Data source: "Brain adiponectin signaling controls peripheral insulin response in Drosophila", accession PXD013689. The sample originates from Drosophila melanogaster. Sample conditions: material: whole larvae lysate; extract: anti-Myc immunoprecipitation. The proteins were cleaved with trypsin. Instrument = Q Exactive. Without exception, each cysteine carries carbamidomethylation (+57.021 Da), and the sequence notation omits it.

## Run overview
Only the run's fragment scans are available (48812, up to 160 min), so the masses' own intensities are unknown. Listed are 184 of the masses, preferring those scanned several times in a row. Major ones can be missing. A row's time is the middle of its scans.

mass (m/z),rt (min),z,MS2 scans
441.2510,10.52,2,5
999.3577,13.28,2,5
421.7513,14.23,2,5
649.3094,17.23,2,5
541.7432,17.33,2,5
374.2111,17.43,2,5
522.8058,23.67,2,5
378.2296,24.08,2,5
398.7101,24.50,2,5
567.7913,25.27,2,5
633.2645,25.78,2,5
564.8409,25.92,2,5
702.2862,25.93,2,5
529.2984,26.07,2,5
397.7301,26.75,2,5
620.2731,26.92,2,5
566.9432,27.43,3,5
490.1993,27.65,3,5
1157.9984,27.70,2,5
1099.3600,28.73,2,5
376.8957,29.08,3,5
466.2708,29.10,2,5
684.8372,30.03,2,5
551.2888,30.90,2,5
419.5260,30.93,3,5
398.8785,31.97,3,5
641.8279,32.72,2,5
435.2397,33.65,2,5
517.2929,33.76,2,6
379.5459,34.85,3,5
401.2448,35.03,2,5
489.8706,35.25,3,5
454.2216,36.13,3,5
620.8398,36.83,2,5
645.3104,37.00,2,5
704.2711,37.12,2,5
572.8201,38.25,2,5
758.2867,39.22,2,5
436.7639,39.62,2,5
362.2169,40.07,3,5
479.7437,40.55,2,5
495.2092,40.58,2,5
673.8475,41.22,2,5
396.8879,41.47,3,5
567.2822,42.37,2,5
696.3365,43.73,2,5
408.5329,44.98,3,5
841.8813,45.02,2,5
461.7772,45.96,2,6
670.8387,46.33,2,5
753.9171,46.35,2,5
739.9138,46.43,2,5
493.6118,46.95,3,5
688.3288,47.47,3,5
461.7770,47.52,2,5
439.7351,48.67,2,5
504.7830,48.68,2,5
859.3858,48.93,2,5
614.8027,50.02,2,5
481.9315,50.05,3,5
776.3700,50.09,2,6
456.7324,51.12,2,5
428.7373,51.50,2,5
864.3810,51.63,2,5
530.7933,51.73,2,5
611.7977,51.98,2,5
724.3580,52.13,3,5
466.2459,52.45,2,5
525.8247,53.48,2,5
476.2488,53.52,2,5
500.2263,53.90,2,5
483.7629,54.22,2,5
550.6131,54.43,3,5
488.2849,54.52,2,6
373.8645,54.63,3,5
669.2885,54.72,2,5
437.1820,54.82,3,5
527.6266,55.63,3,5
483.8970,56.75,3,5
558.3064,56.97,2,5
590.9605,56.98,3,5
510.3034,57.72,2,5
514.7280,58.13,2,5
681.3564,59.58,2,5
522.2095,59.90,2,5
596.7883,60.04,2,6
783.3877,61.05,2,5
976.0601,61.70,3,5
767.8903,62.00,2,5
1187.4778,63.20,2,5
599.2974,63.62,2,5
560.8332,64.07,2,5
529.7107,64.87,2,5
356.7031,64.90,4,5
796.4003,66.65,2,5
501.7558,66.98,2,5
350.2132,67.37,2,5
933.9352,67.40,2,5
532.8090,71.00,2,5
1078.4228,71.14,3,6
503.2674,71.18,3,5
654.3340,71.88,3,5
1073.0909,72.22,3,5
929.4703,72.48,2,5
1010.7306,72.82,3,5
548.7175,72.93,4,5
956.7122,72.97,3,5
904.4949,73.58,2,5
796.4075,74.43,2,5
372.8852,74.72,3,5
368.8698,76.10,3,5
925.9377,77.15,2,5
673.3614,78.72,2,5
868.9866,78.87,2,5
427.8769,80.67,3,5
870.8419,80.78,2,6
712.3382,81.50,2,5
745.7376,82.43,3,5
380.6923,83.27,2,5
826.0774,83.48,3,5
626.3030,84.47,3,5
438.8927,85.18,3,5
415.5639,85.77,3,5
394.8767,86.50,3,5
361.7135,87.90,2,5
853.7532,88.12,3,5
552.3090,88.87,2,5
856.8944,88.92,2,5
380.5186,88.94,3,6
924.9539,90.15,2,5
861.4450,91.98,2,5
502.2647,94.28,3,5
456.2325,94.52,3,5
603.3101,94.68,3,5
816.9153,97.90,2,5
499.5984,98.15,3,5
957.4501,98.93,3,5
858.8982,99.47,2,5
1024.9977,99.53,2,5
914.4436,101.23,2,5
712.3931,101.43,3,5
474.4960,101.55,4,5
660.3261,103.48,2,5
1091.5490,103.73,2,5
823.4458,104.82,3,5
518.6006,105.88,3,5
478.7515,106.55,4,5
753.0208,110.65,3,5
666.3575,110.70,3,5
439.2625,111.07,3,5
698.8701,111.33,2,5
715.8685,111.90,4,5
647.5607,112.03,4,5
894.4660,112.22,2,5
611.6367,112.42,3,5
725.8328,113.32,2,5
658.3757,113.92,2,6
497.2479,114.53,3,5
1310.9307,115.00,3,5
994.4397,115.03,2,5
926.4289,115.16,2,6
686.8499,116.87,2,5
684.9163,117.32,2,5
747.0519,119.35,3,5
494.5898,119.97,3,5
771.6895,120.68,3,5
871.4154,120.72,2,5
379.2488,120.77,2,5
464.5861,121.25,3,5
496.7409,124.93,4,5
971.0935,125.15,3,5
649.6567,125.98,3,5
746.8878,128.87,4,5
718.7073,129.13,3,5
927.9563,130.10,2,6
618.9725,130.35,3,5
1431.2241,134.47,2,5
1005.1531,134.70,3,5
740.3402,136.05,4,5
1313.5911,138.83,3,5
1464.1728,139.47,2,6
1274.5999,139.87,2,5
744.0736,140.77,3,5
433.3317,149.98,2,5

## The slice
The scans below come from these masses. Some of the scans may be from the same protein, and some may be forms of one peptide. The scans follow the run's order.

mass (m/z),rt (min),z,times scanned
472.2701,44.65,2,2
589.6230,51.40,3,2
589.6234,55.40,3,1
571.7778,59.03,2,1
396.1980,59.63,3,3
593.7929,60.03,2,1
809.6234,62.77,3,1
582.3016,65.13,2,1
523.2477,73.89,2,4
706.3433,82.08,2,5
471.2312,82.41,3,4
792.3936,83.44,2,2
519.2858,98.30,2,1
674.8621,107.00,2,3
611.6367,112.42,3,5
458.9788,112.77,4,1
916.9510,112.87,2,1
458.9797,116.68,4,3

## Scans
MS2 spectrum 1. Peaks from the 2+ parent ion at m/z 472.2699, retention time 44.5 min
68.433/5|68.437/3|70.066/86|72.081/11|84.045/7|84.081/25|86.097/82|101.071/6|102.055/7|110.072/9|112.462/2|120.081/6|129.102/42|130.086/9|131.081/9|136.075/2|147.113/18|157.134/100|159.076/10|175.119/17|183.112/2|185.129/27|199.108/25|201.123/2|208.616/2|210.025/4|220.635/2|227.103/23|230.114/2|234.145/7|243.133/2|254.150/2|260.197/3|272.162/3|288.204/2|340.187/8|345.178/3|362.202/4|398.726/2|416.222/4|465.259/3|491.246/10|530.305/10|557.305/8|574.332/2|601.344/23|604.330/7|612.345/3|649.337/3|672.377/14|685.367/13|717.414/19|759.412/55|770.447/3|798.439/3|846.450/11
Interpretation: AISAANQIR
Confidence: 99%
Source protein: Gelsolin (Gel, Q07171)
Fragment annotation:
* 84.045 = immonium Q-17
* 86.097 = immonium L/I
* 101.071 = immonium Q
* 131.081 = internal SA-28
* 157.134 = a2
* 159.076 = internal SA
* 175.119 = y1
* 183.112 = internal IS-18
* 185.129 = b2
* 201.123 = internal IS
* 230.114 = internal SAA
* 254.150 = b3-18
* 272.162 = b3
* 288.204 = y2
* 530.305 = y4
* 601.344 = y5
* 672.377 = y6
* 759.412 = y7
Probable second peptide in the scan: PELIEQSK, charge 2, m/z 472.26; its peaks: y1 147.113, b2 227.103, y2 234.145, b3 340.187, y3 362.202, y4 491.246, y5 604.330, y6 717.414

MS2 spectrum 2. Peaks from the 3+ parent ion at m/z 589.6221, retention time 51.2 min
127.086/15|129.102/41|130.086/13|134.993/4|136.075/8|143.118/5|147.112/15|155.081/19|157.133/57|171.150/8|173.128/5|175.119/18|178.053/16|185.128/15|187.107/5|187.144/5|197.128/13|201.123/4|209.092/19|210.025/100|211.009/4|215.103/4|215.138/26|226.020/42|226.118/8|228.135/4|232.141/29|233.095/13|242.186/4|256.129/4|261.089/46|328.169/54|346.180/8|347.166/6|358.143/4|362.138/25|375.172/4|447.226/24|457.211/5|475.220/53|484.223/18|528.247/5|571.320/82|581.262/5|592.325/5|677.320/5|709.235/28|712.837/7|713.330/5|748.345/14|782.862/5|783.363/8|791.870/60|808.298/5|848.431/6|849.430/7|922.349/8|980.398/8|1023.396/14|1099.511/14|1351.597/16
Interpretation: AISAANQIRDQDHN(deam)GR
Confidence: 98%
Source protein: Gelsolin (Gel, Q07171)
Fragment annotation:
* 157.133 = a2
* 175.119 = y1
* 185.128 = b2
* 232.141 = y2
* 347.166 = y3
* 484.223 = y4
* 528.247 = y14(3+)
* 677.320 = y11(2+)
* 712.837 = y12(2+)
* 748.345 = y13(2+)
* 782.862 = y14-18(2+)
* 783.363 = y14-17(2+)
* 791.870 = y14(2+)

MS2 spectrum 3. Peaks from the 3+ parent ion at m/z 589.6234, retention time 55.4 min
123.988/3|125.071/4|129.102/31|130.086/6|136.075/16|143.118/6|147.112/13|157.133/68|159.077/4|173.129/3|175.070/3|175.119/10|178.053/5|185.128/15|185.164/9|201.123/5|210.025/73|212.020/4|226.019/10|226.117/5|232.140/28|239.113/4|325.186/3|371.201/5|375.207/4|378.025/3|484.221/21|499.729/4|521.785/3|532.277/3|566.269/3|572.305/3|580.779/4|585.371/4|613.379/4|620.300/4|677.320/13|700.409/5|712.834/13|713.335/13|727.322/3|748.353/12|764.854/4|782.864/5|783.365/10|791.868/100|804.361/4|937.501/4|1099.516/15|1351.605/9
Same precursor as scan 2, but 4 min later. Shared peaks include scan 2's b2, y1, y2, y4, y11(2+), y12(2+), y13(2+) and y14(2+).
Interpretation: AISAANQIRDQDHN(deam)GR
Confidence: 98%
Source protein: Gelsolin (Gel, Q07171)
Fragment annotation:
* 157.133 = a2
* 159.077 = internal SA
* 173.129 = internal IS-28
* 175.119 = y1
* 185.128 = b2
* 201.123 = internal IS
* 232.140 = y2
* 325.186 = b4-18
* 484.221 = y4
* 499.729 = y8(2+)
* 620.300 = y10(2+)
* 677.320 = y11(2+)
* 712.834 = y12(2+)
* 713.335 = y12(2+) 13C
* 727.322 = y6
* 748.353 = y13(2+)
* 782.864 = y14-18(2+)
* 783.365 = y14-17(2+)
* 791.868 = y14(2+)

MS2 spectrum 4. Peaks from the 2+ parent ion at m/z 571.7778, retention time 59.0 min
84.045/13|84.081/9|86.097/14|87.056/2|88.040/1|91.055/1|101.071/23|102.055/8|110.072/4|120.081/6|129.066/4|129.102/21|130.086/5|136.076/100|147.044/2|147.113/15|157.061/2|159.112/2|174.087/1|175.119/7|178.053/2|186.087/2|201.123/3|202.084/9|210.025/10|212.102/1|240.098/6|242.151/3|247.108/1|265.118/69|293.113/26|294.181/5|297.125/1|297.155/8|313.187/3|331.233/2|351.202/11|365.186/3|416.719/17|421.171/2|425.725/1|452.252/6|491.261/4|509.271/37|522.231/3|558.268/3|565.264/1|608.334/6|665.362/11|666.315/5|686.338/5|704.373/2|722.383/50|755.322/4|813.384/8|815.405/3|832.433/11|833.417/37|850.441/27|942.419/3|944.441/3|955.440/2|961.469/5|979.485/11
Interpretation: YEQGGVGTGFK
Confidence: 99%
Source protein: Gelsolin (Gel, Q07171)
Fragment annotation:
* 84.045 = immonium E-18
* 84.081 = immonium K-17
* 101.071 = immonium Q
* 102.055 = immonium E
* 120.081 = immonium F
* 129.102 = y1-18
* 130.086 = y1-17
* 136.076 = immonium Y
* 147.113 = y1
* 186.087 = internal QG
* 265.118 = a2
* 293.113 = b2
* 294.181 = y2
* 351.202 = y3
* 416.719 = y9-18(2+)
* 421.171 = b3
* 425.725 = y9(2+)
* 452.252 = y4
* 491.261 = y5-18
* 509.271 = y5
* 608.334 = y6
* 665.362 = y7
* 704.373 = y8-18
* 722.383 = y8
* 832.433 = y9-18
* 833.417 = y9-17
* 850.441 = y9
* 961.469 = y10-18
* 979.485 = y10

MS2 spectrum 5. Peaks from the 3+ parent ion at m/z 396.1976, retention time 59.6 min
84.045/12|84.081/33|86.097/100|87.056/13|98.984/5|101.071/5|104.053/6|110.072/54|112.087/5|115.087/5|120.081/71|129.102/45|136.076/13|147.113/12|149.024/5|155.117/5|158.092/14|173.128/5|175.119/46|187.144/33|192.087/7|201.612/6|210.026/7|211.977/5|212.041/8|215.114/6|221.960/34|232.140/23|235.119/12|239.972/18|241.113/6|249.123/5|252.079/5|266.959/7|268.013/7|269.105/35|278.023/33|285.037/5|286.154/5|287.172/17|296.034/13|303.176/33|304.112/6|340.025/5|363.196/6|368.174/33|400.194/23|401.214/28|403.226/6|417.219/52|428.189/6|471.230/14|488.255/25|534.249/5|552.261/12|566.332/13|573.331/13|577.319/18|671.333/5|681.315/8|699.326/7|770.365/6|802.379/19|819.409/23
Interpretation: VMHPSFANAGR
Confidence: 99%
Source protein: Gelsolin (Gel, Q07171)
Fragment annotation:
* 87.056 = immonium N
* 104.053 = immonium M
* 110.072 = immonium H
* 112.087 = immonium R-17
* 120.081 = immonium F
* 158.092 = y1-17
* 175.119 = y1
* 215.114 = y2-17
* 232.140 = y2
* 235.119 = internal HP
* 241.113 = internal MH-28
* 269.105 = internal MH
* 286.154 = y3-17
* 303.176 = y3
* 368.174 = b3
* 400.194 = y4-17
* 417.219 = y4
* 471.230 = y5-17
* 488.255 = y5
* 534.249 = b5-18
* 552.261 = b5
* 671.333 = a6
* 681.315 = b6-18
* 699.326 = b6
* 770.365 = b7
* 802.379 = y8-17
* 819.409 = y8

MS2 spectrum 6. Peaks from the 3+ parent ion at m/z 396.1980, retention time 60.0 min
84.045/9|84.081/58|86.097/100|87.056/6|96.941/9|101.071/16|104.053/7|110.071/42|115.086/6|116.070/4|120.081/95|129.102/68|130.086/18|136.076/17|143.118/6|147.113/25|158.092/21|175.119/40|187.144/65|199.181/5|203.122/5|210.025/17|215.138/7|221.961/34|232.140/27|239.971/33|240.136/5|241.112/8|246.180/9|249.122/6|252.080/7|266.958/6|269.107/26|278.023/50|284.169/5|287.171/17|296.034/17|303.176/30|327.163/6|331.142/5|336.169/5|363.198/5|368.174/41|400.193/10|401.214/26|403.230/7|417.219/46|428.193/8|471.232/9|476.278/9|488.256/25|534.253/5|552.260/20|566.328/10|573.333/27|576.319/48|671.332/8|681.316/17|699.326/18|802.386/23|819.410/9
The same precursor as scan 5 and at about the same time. The peaks in common include that scan's b5, b6, y1, y2, y3, y4, y5 and y8.
Interpretation: VMHPSFANAGR
Confidence: 99%
Source protein: Gelsolin (Gel, Q07171)
Fragment annotation:
* 87.056 = immonium N
* 104.053 = immonium M
* 110.071 = immonium H
* 120.081 = immonium F
* 158.092 = y1-17
* 175.119 = y1
* 203.122 = a2
* 232.140 = y2
* 303.176 = y3
* 368.174 = b3
* 400.193 = y4-17
* 417.219 = y4
* 471.232 = y5-17
* 488.256 = y5
* 534.253 = b5-18
* 552.260 = b5
* 671.332 = a6
* 681.316 = b6-18
* 699.326 = b6
* 802.386 = y8-17
* 819.410 = y8

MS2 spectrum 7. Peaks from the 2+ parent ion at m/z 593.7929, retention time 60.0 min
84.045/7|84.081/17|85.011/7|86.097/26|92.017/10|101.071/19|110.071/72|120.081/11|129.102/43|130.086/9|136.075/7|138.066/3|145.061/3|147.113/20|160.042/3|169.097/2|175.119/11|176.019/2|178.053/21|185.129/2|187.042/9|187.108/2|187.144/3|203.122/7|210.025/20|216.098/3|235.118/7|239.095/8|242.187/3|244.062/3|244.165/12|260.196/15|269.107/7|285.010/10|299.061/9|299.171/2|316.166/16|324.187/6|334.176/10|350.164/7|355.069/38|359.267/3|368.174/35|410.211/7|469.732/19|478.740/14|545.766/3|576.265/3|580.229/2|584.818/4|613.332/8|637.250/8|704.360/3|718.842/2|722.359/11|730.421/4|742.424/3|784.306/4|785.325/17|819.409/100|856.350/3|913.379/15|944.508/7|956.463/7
Same neutral mass as scan 5, at another charge and at about the same time. Recurring here: scan 5's b3, y1 and y8.
Interpretation: VMHPSFANAGR
Confidence: 95%
Source protein: Gelsolin (Gel, Q07171)
Fragment annotation:
* 110.071 = immonium H
* 120.081 = immonium F
* 175.119 = y1
* 203.122 = a2
* 350.164 = b6(2+)
* 368.174 = b3
* 410.211 = y8(2+)
* 469.732 = y9-18(2+)
* 478.740 = y9(2+)
* 704.360 = y7-18
* 722.359 = y7
* 819.409 = y8
* 956.463 = y9

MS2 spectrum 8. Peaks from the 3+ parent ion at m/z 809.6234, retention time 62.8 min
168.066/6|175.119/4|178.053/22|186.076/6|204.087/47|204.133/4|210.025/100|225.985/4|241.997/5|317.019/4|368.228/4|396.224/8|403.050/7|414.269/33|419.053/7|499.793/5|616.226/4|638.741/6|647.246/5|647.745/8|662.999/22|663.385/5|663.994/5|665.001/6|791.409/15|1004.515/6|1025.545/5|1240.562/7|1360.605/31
Interpretation: no reliable match

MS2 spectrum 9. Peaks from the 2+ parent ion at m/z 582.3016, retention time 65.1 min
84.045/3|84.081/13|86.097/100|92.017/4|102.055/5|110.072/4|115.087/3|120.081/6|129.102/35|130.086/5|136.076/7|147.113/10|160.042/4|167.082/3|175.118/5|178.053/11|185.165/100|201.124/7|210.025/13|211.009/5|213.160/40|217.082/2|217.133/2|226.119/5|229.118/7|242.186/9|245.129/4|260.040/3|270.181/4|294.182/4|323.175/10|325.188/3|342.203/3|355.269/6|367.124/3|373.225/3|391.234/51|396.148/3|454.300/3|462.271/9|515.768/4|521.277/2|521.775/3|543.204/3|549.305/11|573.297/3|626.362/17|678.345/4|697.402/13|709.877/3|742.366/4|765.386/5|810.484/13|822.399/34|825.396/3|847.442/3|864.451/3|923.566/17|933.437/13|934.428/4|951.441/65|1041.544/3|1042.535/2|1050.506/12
Interpretation: IVEGSESAPFK
Confidence: 99%
Source protein: Gelsolin (Gel, Q07171)
Fragment annotation:
* 84.045 = immonium E-18
* 84.081 = immonium K-17
* 86.097 = immonium L/I
* 102.055 = immonium E
* 120.081 = immonium F
* 129.102 = y1-18
* 130.086 = y1-17
* 147.113 = y1
* 185.165 = a2
* 201.124 = internal VE-28
* 213.160 = b2
* 217.082 = internal SE
* 217.133 = internal PF-28
* 229.118 = internal VE
* 245.129 = internal PF
* 294.182 = y2
* 342.203 = b3
* 373.225 = y3-18
* 391.234 = y3
* 462.271 = y4
* 549.305 = y5
* 573.297 = precursor-18(2+)
* 678.345 = y6
* 822.399 = y8
* 933.437 = y9-18
* 951.441 = y9
* 1050.506 = y10
Probable second peptide in the scan: IKIIAPPERK, charge 2, m/z 582.88; its peaks: b2 242.186, b3 355.269, y5 626.362, y6 697.402, y7 810.484, y8 923.566

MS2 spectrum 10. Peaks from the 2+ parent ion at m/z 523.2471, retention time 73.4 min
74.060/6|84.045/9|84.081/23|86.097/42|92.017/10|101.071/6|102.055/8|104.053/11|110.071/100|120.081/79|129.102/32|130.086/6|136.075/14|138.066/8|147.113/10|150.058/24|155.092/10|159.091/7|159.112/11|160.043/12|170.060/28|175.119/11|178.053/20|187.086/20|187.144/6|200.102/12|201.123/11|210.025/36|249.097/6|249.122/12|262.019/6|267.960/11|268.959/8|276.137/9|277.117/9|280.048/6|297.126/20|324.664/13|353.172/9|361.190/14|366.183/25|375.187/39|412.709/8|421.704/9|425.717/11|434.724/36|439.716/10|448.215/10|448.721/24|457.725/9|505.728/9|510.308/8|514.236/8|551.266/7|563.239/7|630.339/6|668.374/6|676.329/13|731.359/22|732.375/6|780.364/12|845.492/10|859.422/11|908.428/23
Interpretation: HQREPTFM
Confidence: 99%
Source protein: Protein smoothened (smo, P91682)
Fragment annotation:
* 74.060 = immonium T
* 84.045 = immonium E-18
* 101.071 = immonium Q
* 102.055 = immonium E
* 104.053 = immonium M
* 110.071 = immonium H
* 120.081 = immonium F
* 150.058 = y1
* 249.097 = b2-17
* 249.122 = internal TF
* 276.137 = b4(2+)
* 297.126 = y2
* 324.664 = b5(2+)
* 366.183 = b6-18(2+)
* 375.187 = b6(2+)
* 439.716 = b7-18(2+)
* 448.721 = b7(2+)
* 514.236 = precursor-18(2+)
* 551.266 = b4
* 731.359 = b6-18
* 780.364 = y6
* 908.428 = y7

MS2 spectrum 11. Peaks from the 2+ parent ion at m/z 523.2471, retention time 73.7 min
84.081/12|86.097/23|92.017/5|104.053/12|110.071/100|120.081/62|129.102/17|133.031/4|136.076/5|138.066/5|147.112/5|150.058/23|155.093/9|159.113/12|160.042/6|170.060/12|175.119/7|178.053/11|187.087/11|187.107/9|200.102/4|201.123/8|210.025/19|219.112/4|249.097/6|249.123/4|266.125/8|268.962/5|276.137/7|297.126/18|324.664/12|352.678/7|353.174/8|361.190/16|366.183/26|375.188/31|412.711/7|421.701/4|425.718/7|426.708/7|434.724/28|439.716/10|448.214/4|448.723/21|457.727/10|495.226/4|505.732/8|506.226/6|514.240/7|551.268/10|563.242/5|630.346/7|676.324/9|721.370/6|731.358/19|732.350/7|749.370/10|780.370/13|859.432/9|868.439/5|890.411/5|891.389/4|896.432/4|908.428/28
Same precursor as scan 10 and at about the same time. The peaks in common include that scan's b4(2+), b5(2+), b6(2+), b7(2+), y1, y2, y6 and y7.
Interpretation: HQREPTFM
Confidence: 98%
Source protein: Protein smoothened (smo, P91682)
Fragment annotation:
* 104.053 = immonium M
* 110.071 = immonium H
* 120.081 = immonium F
* 150.058 = y1
* 249.097 = b2-17
* 249.123 = internal TF
* 266.125 = b2
* 276.137 = b4(2+)
* 297.126 = y2
* 324.664 = b5(2+)
* 366.183 = b6-18(2+)
* 375.188 = b6(2+)
* 439.716 = b7-18(2+)
* 448.723 = b7(2+)
* 495.226 = y4
* 514.240 = precursor-18(2+)
* 551.268 = b4
* 721.370 = a6
* 731.358 = b6-18
* 749.370 = b6
* 780.370 = y6
* 868.439 = a7
* 890.411 = y7-18
* 896.432 = b7
* 908.428 = y7

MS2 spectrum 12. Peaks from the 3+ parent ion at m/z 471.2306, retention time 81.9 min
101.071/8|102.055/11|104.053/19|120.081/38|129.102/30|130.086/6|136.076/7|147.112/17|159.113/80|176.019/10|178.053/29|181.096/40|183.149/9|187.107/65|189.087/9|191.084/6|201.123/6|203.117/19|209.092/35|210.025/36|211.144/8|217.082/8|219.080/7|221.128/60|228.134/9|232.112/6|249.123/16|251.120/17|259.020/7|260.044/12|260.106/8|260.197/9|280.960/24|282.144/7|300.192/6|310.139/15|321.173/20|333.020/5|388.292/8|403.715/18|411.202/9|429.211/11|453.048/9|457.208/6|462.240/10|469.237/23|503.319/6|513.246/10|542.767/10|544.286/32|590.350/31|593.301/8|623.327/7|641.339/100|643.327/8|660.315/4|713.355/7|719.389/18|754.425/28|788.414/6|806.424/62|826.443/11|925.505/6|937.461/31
Interpretation: EPTFMSESDKLK
Confidence: 99%
Source protein: Protein smoothened (smo, P91682)
Fragment annotation:
* 102.055 = a1
* 104.053 = immonium M
* 120.081 = immonium F
* 129.102 = y1-18
* 130.086 = y1-17
* 147.112 = y1
* 209.092 = b2-18
* 260.197 = y2
* 310.139 = b3-18
* 388.292 = y3
* 403.715 = y7(2+)
* 457.208 = b4-18
* 469.237 = y8(2+)
* 503.319 = y4
* 542.767 = y9(2+)
* 590.350 = y5
* 719.389 = y6
* 788.414 = y7-18
* 806.424 = y7
* 937.461 = y8

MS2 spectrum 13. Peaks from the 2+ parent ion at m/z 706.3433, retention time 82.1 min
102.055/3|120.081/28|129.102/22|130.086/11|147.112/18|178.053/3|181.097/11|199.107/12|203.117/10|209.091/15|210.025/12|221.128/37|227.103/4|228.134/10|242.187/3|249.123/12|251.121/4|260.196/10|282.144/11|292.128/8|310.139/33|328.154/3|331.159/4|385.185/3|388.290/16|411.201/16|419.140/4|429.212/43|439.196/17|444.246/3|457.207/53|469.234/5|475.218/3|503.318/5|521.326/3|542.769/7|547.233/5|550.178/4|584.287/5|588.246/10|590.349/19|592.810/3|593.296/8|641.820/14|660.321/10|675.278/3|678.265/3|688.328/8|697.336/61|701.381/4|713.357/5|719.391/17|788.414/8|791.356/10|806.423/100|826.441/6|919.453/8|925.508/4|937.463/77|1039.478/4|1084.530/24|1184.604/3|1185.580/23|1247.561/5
Same neutral mass as scan 12, in a different charge state and at about the same time. Recurring here: scan 12's y3, y4, y5, y6, y7, y8, y8(2+) and y9(2+).
Interpretation: EPTFMSESDKLK
Confidence: 99%
Source protein: Protein smoothened (smo, P91682)
Fragment annotation:
* 102.055 = a1
* 120.081 = immonium F
* 129.102 = y1-18
* 130.086 = y1-17
* 147.112 = y1
* 199.107 = a2
* 209.091 = b2-18
* 221.128 = internal TF-28
* 227.103 = b2
* 242.187 = y2-18
* 249.123 = internal TF
* 260.196 = y2
* 310.139 = b3-18
* 331.159 = internal SDK
* 388.290 = y3
* 419.140 = internal SESD
* 444.246 = internal SDKL
* 457.207 = b4-18
* 469.234 = y8(2+)
* 475.218 = b4
* 503.318 = y4
* 542.769 = y9(2+)
* 584.287 = y10-18(2+)
* 588.246 = b5-18
* 590.349 = y5
* 593.296 = y10(2+)
* 641.820 = y11(2+)
* 675.278 = b6-18
* 697.336 = precursor-18(2+)
* 701.381 = y6-18
* 719.391 = y6
* 788.414 = y7-18
* 806.423 = y7
* 919.453 = y8-18
* 937.463 = y8
* 1084.530 = y9
* 1185.580 = y10
* 1247.561 = b11-18

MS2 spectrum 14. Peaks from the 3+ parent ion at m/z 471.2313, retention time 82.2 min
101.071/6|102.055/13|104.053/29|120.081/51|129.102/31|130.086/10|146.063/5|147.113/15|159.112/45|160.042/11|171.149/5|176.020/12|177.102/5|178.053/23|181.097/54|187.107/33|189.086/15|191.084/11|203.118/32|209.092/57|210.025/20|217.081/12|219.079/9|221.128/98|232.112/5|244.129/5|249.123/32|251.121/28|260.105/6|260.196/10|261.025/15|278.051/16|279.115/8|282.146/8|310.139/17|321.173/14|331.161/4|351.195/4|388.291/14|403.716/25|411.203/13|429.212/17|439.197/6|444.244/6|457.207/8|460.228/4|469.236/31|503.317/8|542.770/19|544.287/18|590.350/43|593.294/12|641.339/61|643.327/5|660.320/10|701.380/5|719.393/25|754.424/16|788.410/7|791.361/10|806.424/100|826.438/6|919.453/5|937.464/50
Same neutral mass as scan 13, at another charge and at about the same time. The peaks in common include that scan's y4, y5, y6, y7, y8, y8(2+), y9(2+) and y10(2+).
Interpretation: EPTFMSESDKLK
Confidence: 99%
Source protein: Protein smoothened (smo, P91682)
Fragment annotation:
* 102.055 = a1
* 104.053 = immonium M
* 120.081 = immonium F
* 129.102 = y1-18
* 130.086 = y1-17
* 147.113 = y1
* 189.086 = internal SE-28
* 191.084 = internal MS-28
* 209.092 = b2-18
* 217.081 = internal SE
* 219.079 = internal MS
* 221.128 = internal TF-28
* 244.129 = internal DK
* 249.123 = internal TF
* 251.121 = internal FM-28
* 260.196 = y2
* 279.115 = internal FM
* 310.139 = b3-18
* 331.161 = internal SDK
* 351.195 = y6-18(2+)
* 388.291 = y3
* 403.716 = y7(2+)
* 444.244 = internal SDKL
* 457.207 = b4-18
* 460.228 = y8-18(2+)
* 469.236 = y8(2+)
* 503.317 = y4
* 542.770 = y9(2+)
* 590.350 = y5
* 593.294 = y10(2+)
* 701.380 = y6-18
* 719.393 = y6
* 788.410 = y7-18
* 806.424 = y7
* 919.453 = y8-18
* 937.464 = y8

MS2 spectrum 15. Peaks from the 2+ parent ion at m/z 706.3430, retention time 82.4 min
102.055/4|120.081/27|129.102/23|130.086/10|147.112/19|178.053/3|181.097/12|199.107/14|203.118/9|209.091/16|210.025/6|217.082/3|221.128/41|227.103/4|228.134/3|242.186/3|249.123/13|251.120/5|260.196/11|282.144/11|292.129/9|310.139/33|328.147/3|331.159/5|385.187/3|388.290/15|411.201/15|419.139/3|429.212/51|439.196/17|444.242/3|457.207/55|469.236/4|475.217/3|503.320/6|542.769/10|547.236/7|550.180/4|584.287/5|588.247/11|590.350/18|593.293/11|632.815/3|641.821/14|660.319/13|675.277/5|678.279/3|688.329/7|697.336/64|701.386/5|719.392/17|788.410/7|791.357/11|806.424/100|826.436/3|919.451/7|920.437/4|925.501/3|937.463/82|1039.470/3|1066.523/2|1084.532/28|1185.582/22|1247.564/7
Same precursor as scan 13 and at about the same time. Recurring here: that scan's y7, y8, y8(2+), y9, y9(2+), y10, y10(2+) and y11(2+).
Interpretation: EPTFMSESDKLK
Confidence: 99%
Source protein: Protein smoothened (smo, P91682)
Fragment annotation:
* 102.055 = a1
* 120.081 = immonium F
* 129.102 = y1-18
* 130.086 = y1-17
* 147.112 = y1
* 199.107 = a2
* 209.091 = b2-18
* 217.082 = internal SE
* 221.128 = internal TF-28
* 227.103 = b2
* 242.186 = y2-18
* 249.123 = internal TF
* 260.196 = y2
* 310.139 = b3-18
* 328.147 = b3
* 331.159 = internal SDK
* 388.290 = y3
* 419.139 = internal SESD
* 444.242 = internal SDKL
* 457.207 = b4-18
* 469.236 = y8(2+)
* 475.217 = b4
* 503.320 = y4
* 542.769 = y9(2+)
* 584.287 = y10-18(2+)
* 588.247 = b5-18
* 590.350 = y5
* 593.293 = y10(2+)
* 632.815 = y11-18(2+)
* 641.821 = y11(2+)
* 675.277 = b6-18
* 697.336 = precursor-18(2+)
* 701.386 = y6-18
* 719.392 = y6
* 788.410 = y7-18
* 806.424 = y7
* 919.451 = y8-18
* 920.437 = y8-17
* 937.463 = y8
* 1066.523 = y9-18
* 1084.532 = y9
* 1185.582 = y10
* 1247.564 = b11-18

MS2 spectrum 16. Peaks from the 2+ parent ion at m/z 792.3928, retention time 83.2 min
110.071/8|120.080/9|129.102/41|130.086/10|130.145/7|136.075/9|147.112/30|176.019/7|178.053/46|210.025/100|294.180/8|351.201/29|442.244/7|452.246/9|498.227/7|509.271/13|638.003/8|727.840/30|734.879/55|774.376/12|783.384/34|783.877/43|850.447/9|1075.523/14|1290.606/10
Compared with scan 4, the neutral mass is about 441.23 Da heavier. The peaks in common include that scan's y1, y2, y3, y4, y5 and y9.
Interpretation: N(deam)GIRYEQGGVGTGFK
Confidence: 99%
Source protein: Gelsolin (Gel, Q07171)
Fragment annotation:
* 120.080 = immonium F
* 129.102 = y1-18
* 130.086 = y1-17
* 136.075 = immonium Y
* 147.112 = y1
* 294.180 = y2
* 351.201 = y3
* 442.244 = b4
* 452.246 = y4
* 509.271 = y5
* 734.879 = y14(2+)
* 783.384 = precursor-18(2+)
* 783.877 = precursor-17(2+)
* 850.447 = y9
* 1075.523 = b10
* 1290.606 = b13

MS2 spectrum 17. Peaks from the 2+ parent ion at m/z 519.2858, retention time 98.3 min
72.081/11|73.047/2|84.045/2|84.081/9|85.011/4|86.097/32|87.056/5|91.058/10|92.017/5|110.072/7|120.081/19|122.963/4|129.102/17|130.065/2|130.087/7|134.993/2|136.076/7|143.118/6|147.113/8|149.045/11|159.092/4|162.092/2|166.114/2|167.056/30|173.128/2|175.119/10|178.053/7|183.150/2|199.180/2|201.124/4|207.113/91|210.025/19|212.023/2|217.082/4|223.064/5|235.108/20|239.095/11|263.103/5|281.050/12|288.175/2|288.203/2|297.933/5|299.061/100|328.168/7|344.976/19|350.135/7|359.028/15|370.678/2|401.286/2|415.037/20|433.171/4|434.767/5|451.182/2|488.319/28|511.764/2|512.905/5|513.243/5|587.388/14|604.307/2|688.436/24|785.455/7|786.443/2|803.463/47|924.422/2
Interpretation: SFDTVSIIR
Confidence: 99%
Source protein: Gelsolin (Gel, Q07171)
Fragment annotation:
* 72.081 = immonium V
* 86.097 = immonium L/I
* 120.081 = immonium F
* 173.128 = internal TV-28
* 175.119 = y1
* 201.124 = internal TV
* 207.113 = a2
* 217.082 = internal DT
* 235.108 = b2
* 263.103 = internal FD
* 288.203 = y2
* 350.135 = b3
* 401.286 = y3
* 433.171 = b4-18
* 451.182 = b4
* 488.319 = y4
* 587.388 = y5
* 688.436 = y6
* 785.455 = y7-18
* 786.443 = y7-17
* 803.463 = y7

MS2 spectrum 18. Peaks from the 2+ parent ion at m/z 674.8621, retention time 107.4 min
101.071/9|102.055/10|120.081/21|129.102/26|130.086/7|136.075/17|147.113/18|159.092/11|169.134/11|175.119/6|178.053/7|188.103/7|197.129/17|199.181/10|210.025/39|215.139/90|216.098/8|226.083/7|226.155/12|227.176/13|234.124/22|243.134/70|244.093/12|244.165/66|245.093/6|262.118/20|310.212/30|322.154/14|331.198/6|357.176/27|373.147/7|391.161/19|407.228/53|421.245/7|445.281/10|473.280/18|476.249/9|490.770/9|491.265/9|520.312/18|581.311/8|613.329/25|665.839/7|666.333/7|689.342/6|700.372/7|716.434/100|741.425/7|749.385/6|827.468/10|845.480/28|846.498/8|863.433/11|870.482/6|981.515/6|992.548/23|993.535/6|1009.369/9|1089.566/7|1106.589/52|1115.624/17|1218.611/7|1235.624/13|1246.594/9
Interpretation: IENFEPVIYPK
Confidence: 99%
Source protein: Gelsolin (Gel, Q07171)
Fragment annotation:
* 102.055 = immonium E
* 120.081 = immonium F
* 129.102 = y1-18
* 130.086 = y1-17
* 136.075 = immonium Y
* 147.113 = y1
* 169.134 = internal PV-28
* 197.129 = internal PV
* 215.139 = a2
* 216.098 = internal EN-28
* 226.083 = internal EN-18
* 226.155 = y2-18
* 234.124 = internal NF-28
* 243.134 = b2
* 244.093 = internal EN
* 244.165 = y2
* 262.118 = internal NF
* 310.212 = internal PVI
* 357.176 = b3
* 373.147 = internal ENF-18
* 391.161 = internal ENF
* 407.228 = y3
* 520.312 = y4
* 716.434 = y6
* 827.468 = y7-18
* 845.480 = y7
* 992.548 = y8
* 1089.566 = y9-17
* 1106.589 = y9
* 1218.611 = y10-17
* 1235.624 = y10

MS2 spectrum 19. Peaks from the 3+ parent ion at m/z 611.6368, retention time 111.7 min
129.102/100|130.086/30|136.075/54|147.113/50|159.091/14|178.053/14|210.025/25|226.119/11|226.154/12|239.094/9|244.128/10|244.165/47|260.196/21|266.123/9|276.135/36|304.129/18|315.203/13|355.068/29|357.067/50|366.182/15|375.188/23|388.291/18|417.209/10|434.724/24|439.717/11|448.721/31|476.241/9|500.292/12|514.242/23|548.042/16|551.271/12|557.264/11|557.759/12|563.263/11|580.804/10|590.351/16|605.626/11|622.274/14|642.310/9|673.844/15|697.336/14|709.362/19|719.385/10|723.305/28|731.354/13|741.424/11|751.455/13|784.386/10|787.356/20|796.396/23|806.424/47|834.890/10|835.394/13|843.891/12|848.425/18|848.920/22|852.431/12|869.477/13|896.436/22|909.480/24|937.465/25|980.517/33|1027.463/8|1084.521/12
Compared with scan 14, this peptide measures about 421.22 Da heavier. Shared peaks include that scan's y1, y2, y3, y5, y6, y7 and y8.
Interpretation: HQREPTFMSESDKLK
Confidence: 99%
Source protein: Protein smoothened (smo, P91682)
Fragment annotation:
* 129.102 = y1-18
* 130.086 = y1-17
* 147.113 = y1
* 244.128 = internal DK
* 260.196 = y2
* 266.123 = b2
* 276.135 = b4(2+)
* 366.182 = b6-18(2+)
* 375.188 = b6(2+)
* 388.291 = y3
* 439.717 = b7-18(2+)
* 448.721 = b7(2+)
* 514.242 = b8(2+)
* 551.271 = b4
* 557.759 = b9(2+)
* 590.351 = y5
* 605.626 = precursor-18(3+)
* 622.274 = b10(2+)
* 697.336 = y12-18(2+)
* 719.385 = y6
* 723.305 = b12(2+)
* 731.354 = b6-18
* 784.386 = y13(2+)
* 787.356 = b13(2+)
* 806.424 = y7
* 834.890 = b14-18(2+)
* 835.394 = b14-17(2+)
* 843.891 = b14(2+)
* 848.425 = y14(2+)
* 848.920 = y14(2+) 13C
* 896.436 = b7
* 937.465 = y8
* 1027.463 = b8
* 1084.521 = y9

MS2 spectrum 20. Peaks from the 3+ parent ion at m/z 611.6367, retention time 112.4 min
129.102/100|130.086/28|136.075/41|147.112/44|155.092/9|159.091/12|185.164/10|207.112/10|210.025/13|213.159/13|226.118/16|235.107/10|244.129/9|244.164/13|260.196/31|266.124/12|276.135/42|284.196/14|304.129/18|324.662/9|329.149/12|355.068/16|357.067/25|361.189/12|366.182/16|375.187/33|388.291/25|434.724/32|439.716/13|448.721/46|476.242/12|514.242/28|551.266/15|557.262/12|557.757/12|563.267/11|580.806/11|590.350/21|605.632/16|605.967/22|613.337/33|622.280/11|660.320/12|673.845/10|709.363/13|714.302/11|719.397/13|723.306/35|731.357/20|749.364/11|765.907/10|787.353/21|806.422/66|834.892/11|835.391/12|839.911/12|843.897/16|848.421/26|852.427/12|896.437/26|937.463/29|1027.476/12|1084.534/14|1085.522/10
Same precursor as scan 19. Shared peaks include that scan's y2, y3, y5, y6, y7, y8, y9 and y14(2+).
Interpretation: HQREPTFMSESDKLK
Confidence: 99%
Source protein: Protein smoothened (smo, P91682)
Fragment annotation:
* 129.102 = y1-18
* 130.086 = y1-17
* 147.112 = y1
* 244.129 = internal DK
* 260.196 = y2
* 266.124 = b2
* 276.135 = b4(2+)
* 324.662 = b5(2+)
* 366.182 = b6-18(2+)
* 375.187 = b6(2+)
* 388.291 = y3
* 439.716 = b7-18(2+)
* 448.721 = b7(2+)
* 514.242 = b8(2+)
* 551.266 = b4
* 557.757 = b9(2+)
* 590.350 = y5
* 605.632 = precursor-18(3+)
* 605.967 = precursor-18(3+) 13C
* 622.280 = b10(2+)
* 714.302 = b12-18(2+)
* 719.397 = y6
* 723.306 = b12(2+)
* 731.357 = b6-18
* 749.364 = b6
* 787.353 = b13(2+)
* 806.422 = y7
* 834.892 = b14-18(2+)
* 835.391 = b14-17(2+)
* 839.911 = y14-17(2+)
* 843.897 = b14(2+)
* 848.421 = y14(2+)
* 896.437 = b7
* 937.463 = y8
* 1027.476 = b8
* 1084.534 = y9

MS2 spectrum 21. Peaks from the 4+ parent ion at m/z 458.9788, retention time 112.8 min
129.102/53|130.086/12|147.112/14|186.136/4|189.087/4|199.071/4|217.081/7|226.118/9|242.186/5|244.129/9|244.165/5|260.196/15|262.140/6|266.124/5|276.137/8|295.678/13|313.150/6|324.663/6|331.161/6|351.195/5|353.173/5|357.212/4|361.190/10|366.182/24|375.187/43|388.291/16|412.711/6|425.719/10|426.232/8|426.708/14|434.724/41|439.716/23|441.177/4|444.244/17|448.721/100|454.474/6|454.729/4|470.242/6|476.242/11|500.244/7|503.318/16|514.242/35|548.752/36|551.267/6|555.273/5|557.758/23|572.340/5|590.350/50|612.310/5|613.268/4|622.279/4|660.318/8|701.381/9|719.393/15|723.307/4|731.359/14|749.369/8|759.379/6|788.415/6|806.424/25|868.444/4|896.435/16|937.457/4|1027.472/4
The same neutral mass as scan 20, in a different charge state and at about the same time. Recurring here: scan 20's b12(2+), y1, y2, y3, y5, y6, y7 and y8.
Interpretation: HQREPTFMSESDKLK
Confidence: 99%
Source protein: Protein smoothened (smo, P91682)
Fragment annotation:
* 129.102 = y1-18
* 130.086 = y1-17
* 147.112 = y1
* 186.136 = y3-17(2+)
* 189.087 = internal SE-28
* 199.071 = internal SE-18
* 217.081 = internal SE
* 242.186 = y2-18
* 244.129 = internal DK
* 260.196 = y2
* 266.124 = b2
* 276.137 = b4(2+)
* 295.678 = y5(2+)
* 313.150 = internal SDK-18
* 324.663 = b5(2+)
* 331.161 = internal SDK
* 351.195 = y6-18(2+)
* 357.212 = internal DKL
* 366.182 = b6-18(2+)
* 375.187 = b6(2+)
* 388.291 = y3
* 439.716 = b7-18(2+)
* 444.244 = internal SDKL
* 448.721 = b7(2+)
* 454.474 = precursor-18(4+)
* 454.729 = precursor-18(4+) 13C
* 503.318 = y4
* 514.242 = b8(2+)
* 548.752 = b9-18(2+)
* 551.267 = b4
* 557.758 = b9(2+)
* 572.340 = y5-18
* 590.350 = y5
* 613.268 = b10-18(2+)
* 622.279 = b10(2+)
* 701.381 = y6-18
* 719.393 = y6
* 723.307 = b12(2+)
* 731.359 = b6-18
* 749.369 = b6
* 788.415 = y7-18
* 806.424 = y7
* 868.444 = a7
* 896.435 = b7
* 937.457 = y8
* 1027.472 = b8

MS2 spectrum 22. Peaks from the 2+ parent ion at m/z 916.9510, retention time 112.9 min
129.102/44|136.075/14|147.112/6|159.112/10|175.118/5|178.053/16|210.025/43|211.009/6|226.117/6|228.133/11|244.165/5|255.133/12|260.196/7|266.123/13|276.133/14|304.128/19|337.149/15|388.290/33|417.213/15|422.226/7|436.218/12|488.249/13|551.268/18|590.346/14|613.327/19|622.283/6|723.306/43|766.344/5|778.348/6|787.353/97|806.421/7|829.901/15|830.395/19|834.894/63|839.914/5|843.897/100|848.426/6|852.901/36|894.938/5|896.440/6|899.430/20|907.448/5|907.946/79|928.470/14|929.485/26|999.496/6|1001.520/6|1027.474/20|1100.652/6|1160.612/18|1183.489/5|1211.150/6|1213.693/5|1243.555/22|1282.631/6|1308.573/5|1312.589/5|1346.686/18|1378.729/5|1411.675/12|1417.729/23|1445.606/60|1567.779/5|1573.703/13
The same neutral mass as scan 20, at another charge and at about the same time. Recurring here: that scan's b13(2+), b14(2+), y1, y2, y3, y5, y7 and y14(2+).
Interpretation: HQREPTFMSESDKLK
Confidence: 99%
Source protein: Protein smoothened (smo, P91682)
Fragment annotation:
* 129.102 = y1-18
* 147.112 = y1
* 260.196 = y2
* 266.123 = b2
* 388.290 = y3
* 422.226 = b3
* 551.268 = b4
* 590.346 = y5
* 622.283 = b10(2+)
* 723.306 = b12(2+)
* 778.348 = b13-18(2+)
* 787.353 = b13(2+)
* 806.421 = y7
* 834.894 = b14-18(2+)
* 839.914 = y14-17(2+)
* 843.897 = b14(2+)
* 848.426 = y14(2+)
* 896.440 = b7
* 907.946 = precursor-18(2+)
* 1027.474 = b8
* 1243.555 = b10
* 1282.631 = y11
* 1312.589 = b11-18
* 1411.675 = y12
* 1445.606 = b12
* 1567.779 = y13
* 1573.703 = b13

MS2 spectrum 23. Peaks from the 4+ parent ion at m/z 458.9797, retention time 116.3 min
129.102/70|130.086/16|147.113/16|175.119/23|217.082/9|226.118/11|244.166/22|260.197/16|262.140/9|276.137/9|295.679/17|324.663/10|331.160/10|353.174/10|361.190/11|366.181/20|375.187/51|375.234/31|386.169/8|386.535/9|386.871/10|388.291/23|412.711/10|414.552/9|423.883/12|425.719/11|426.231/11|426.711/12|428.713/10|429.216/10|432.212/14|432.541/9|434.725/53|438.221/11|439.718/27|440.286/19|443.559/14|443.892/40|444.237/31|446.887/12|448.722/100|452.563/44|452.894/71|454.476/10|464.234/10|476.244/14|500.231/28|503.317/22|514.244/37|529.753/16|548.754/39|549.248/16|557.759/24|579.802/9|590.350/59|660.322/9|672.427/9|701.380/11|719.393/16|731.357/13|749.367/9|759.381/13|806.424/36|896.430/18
The same neutral mass as scan 19, at another charge, but 5 min later. The peaks in common include that scan's b8(2+), b9(2+), y1, y2, y3, y5, y6 and y7.
Interpretation: HQREPTFMSESDKLK
Confidence: 99%
Source protein: Protein smoothened (smo, P91682)
Fragment annotation:
* 129.102 = y1-18
* 130.086 = y1-17
* 147.113 = y1
* 217.082 = internal SE
* 260.197 = y2
* 276.137 = b4(2+)
* 295.679 = y5(2+)
* 324.663 = b5(2+)
* 331.160 = internal SDK
* 366.181 = b6-18(2+)
* 375.187 = b6(2+)
* 388.291 = y3
* 439.718 = b7-18(2+)
* 448.722 = b7(2+)
* 454.476 = precursor-18(4+)
* 503.317 = y4
* 514.244 = b8(2+)
* 548.754 = b9-18(2+)
* 549.248 = b9-17(2+)
* 557.759 = b9(2+)
* 590.350 = y5
* 701.380 = y6-18
* 719.393 = y6
* 731.357 = b6-18
* 749.367 = b6
* 806.424 = y7
* 896.430 = b7

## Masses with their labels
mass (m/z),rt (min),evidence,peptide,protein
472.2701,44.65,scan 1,AISAANQIR,Gel
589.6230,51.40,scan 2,AISAANQIRDQDHN(deam)GR,Gel
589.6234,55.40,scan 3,AISAANQIRDQDHN(deam)GR,Gel
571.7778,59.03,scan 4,YEQGGVGTGFK,Gel
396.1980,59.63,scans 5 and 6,VMHPSFANAGR,Gel
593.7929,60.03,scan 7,VMHPSFANAGR,Gel
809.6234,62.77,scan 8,unassigned,-
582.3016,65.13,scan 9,IVEGSESAPFK,Gel
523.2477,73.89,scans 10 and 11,HQREPTFM,smo
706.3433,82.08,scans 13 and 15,EPTFMSESDKLK,smo
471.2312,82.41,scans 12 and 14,EPTFMSESDKLK,smo
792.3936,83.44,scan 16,N(deam)GIRYEQGGVGTGFK,Gel
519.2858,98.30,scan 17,SFDTVSIIR,Gel
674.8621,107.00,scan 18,IENFEPVIYPK,Gel
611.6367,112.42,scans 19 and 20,HQREPTFMSESDKLK,smo
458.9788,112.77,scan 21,HQREPTFMSESDKLK,smo
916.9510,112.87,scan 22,HQREPTFMSESDKLK,smo
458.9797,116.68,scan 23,HQREPTFMSESDKLK,smo

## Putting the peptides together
- Scans 1, 2, 3, 4, 5, 6, 7, 9, 16, 17 and 18: 8 peptides of Gelsolin (Gel, Q07171). These scans cover residues 58-68, 77-87, 168-182, 245-260, 389-399 and 748-756 of its 798 residues.
- Scans 10, 11, 12, 13, 14, 15, 19, 20, 21, 22 and 23: 3 peptides of Protein smoothened (smo, P91682). These scans cover residues 1015-1029 of its 1036 residues.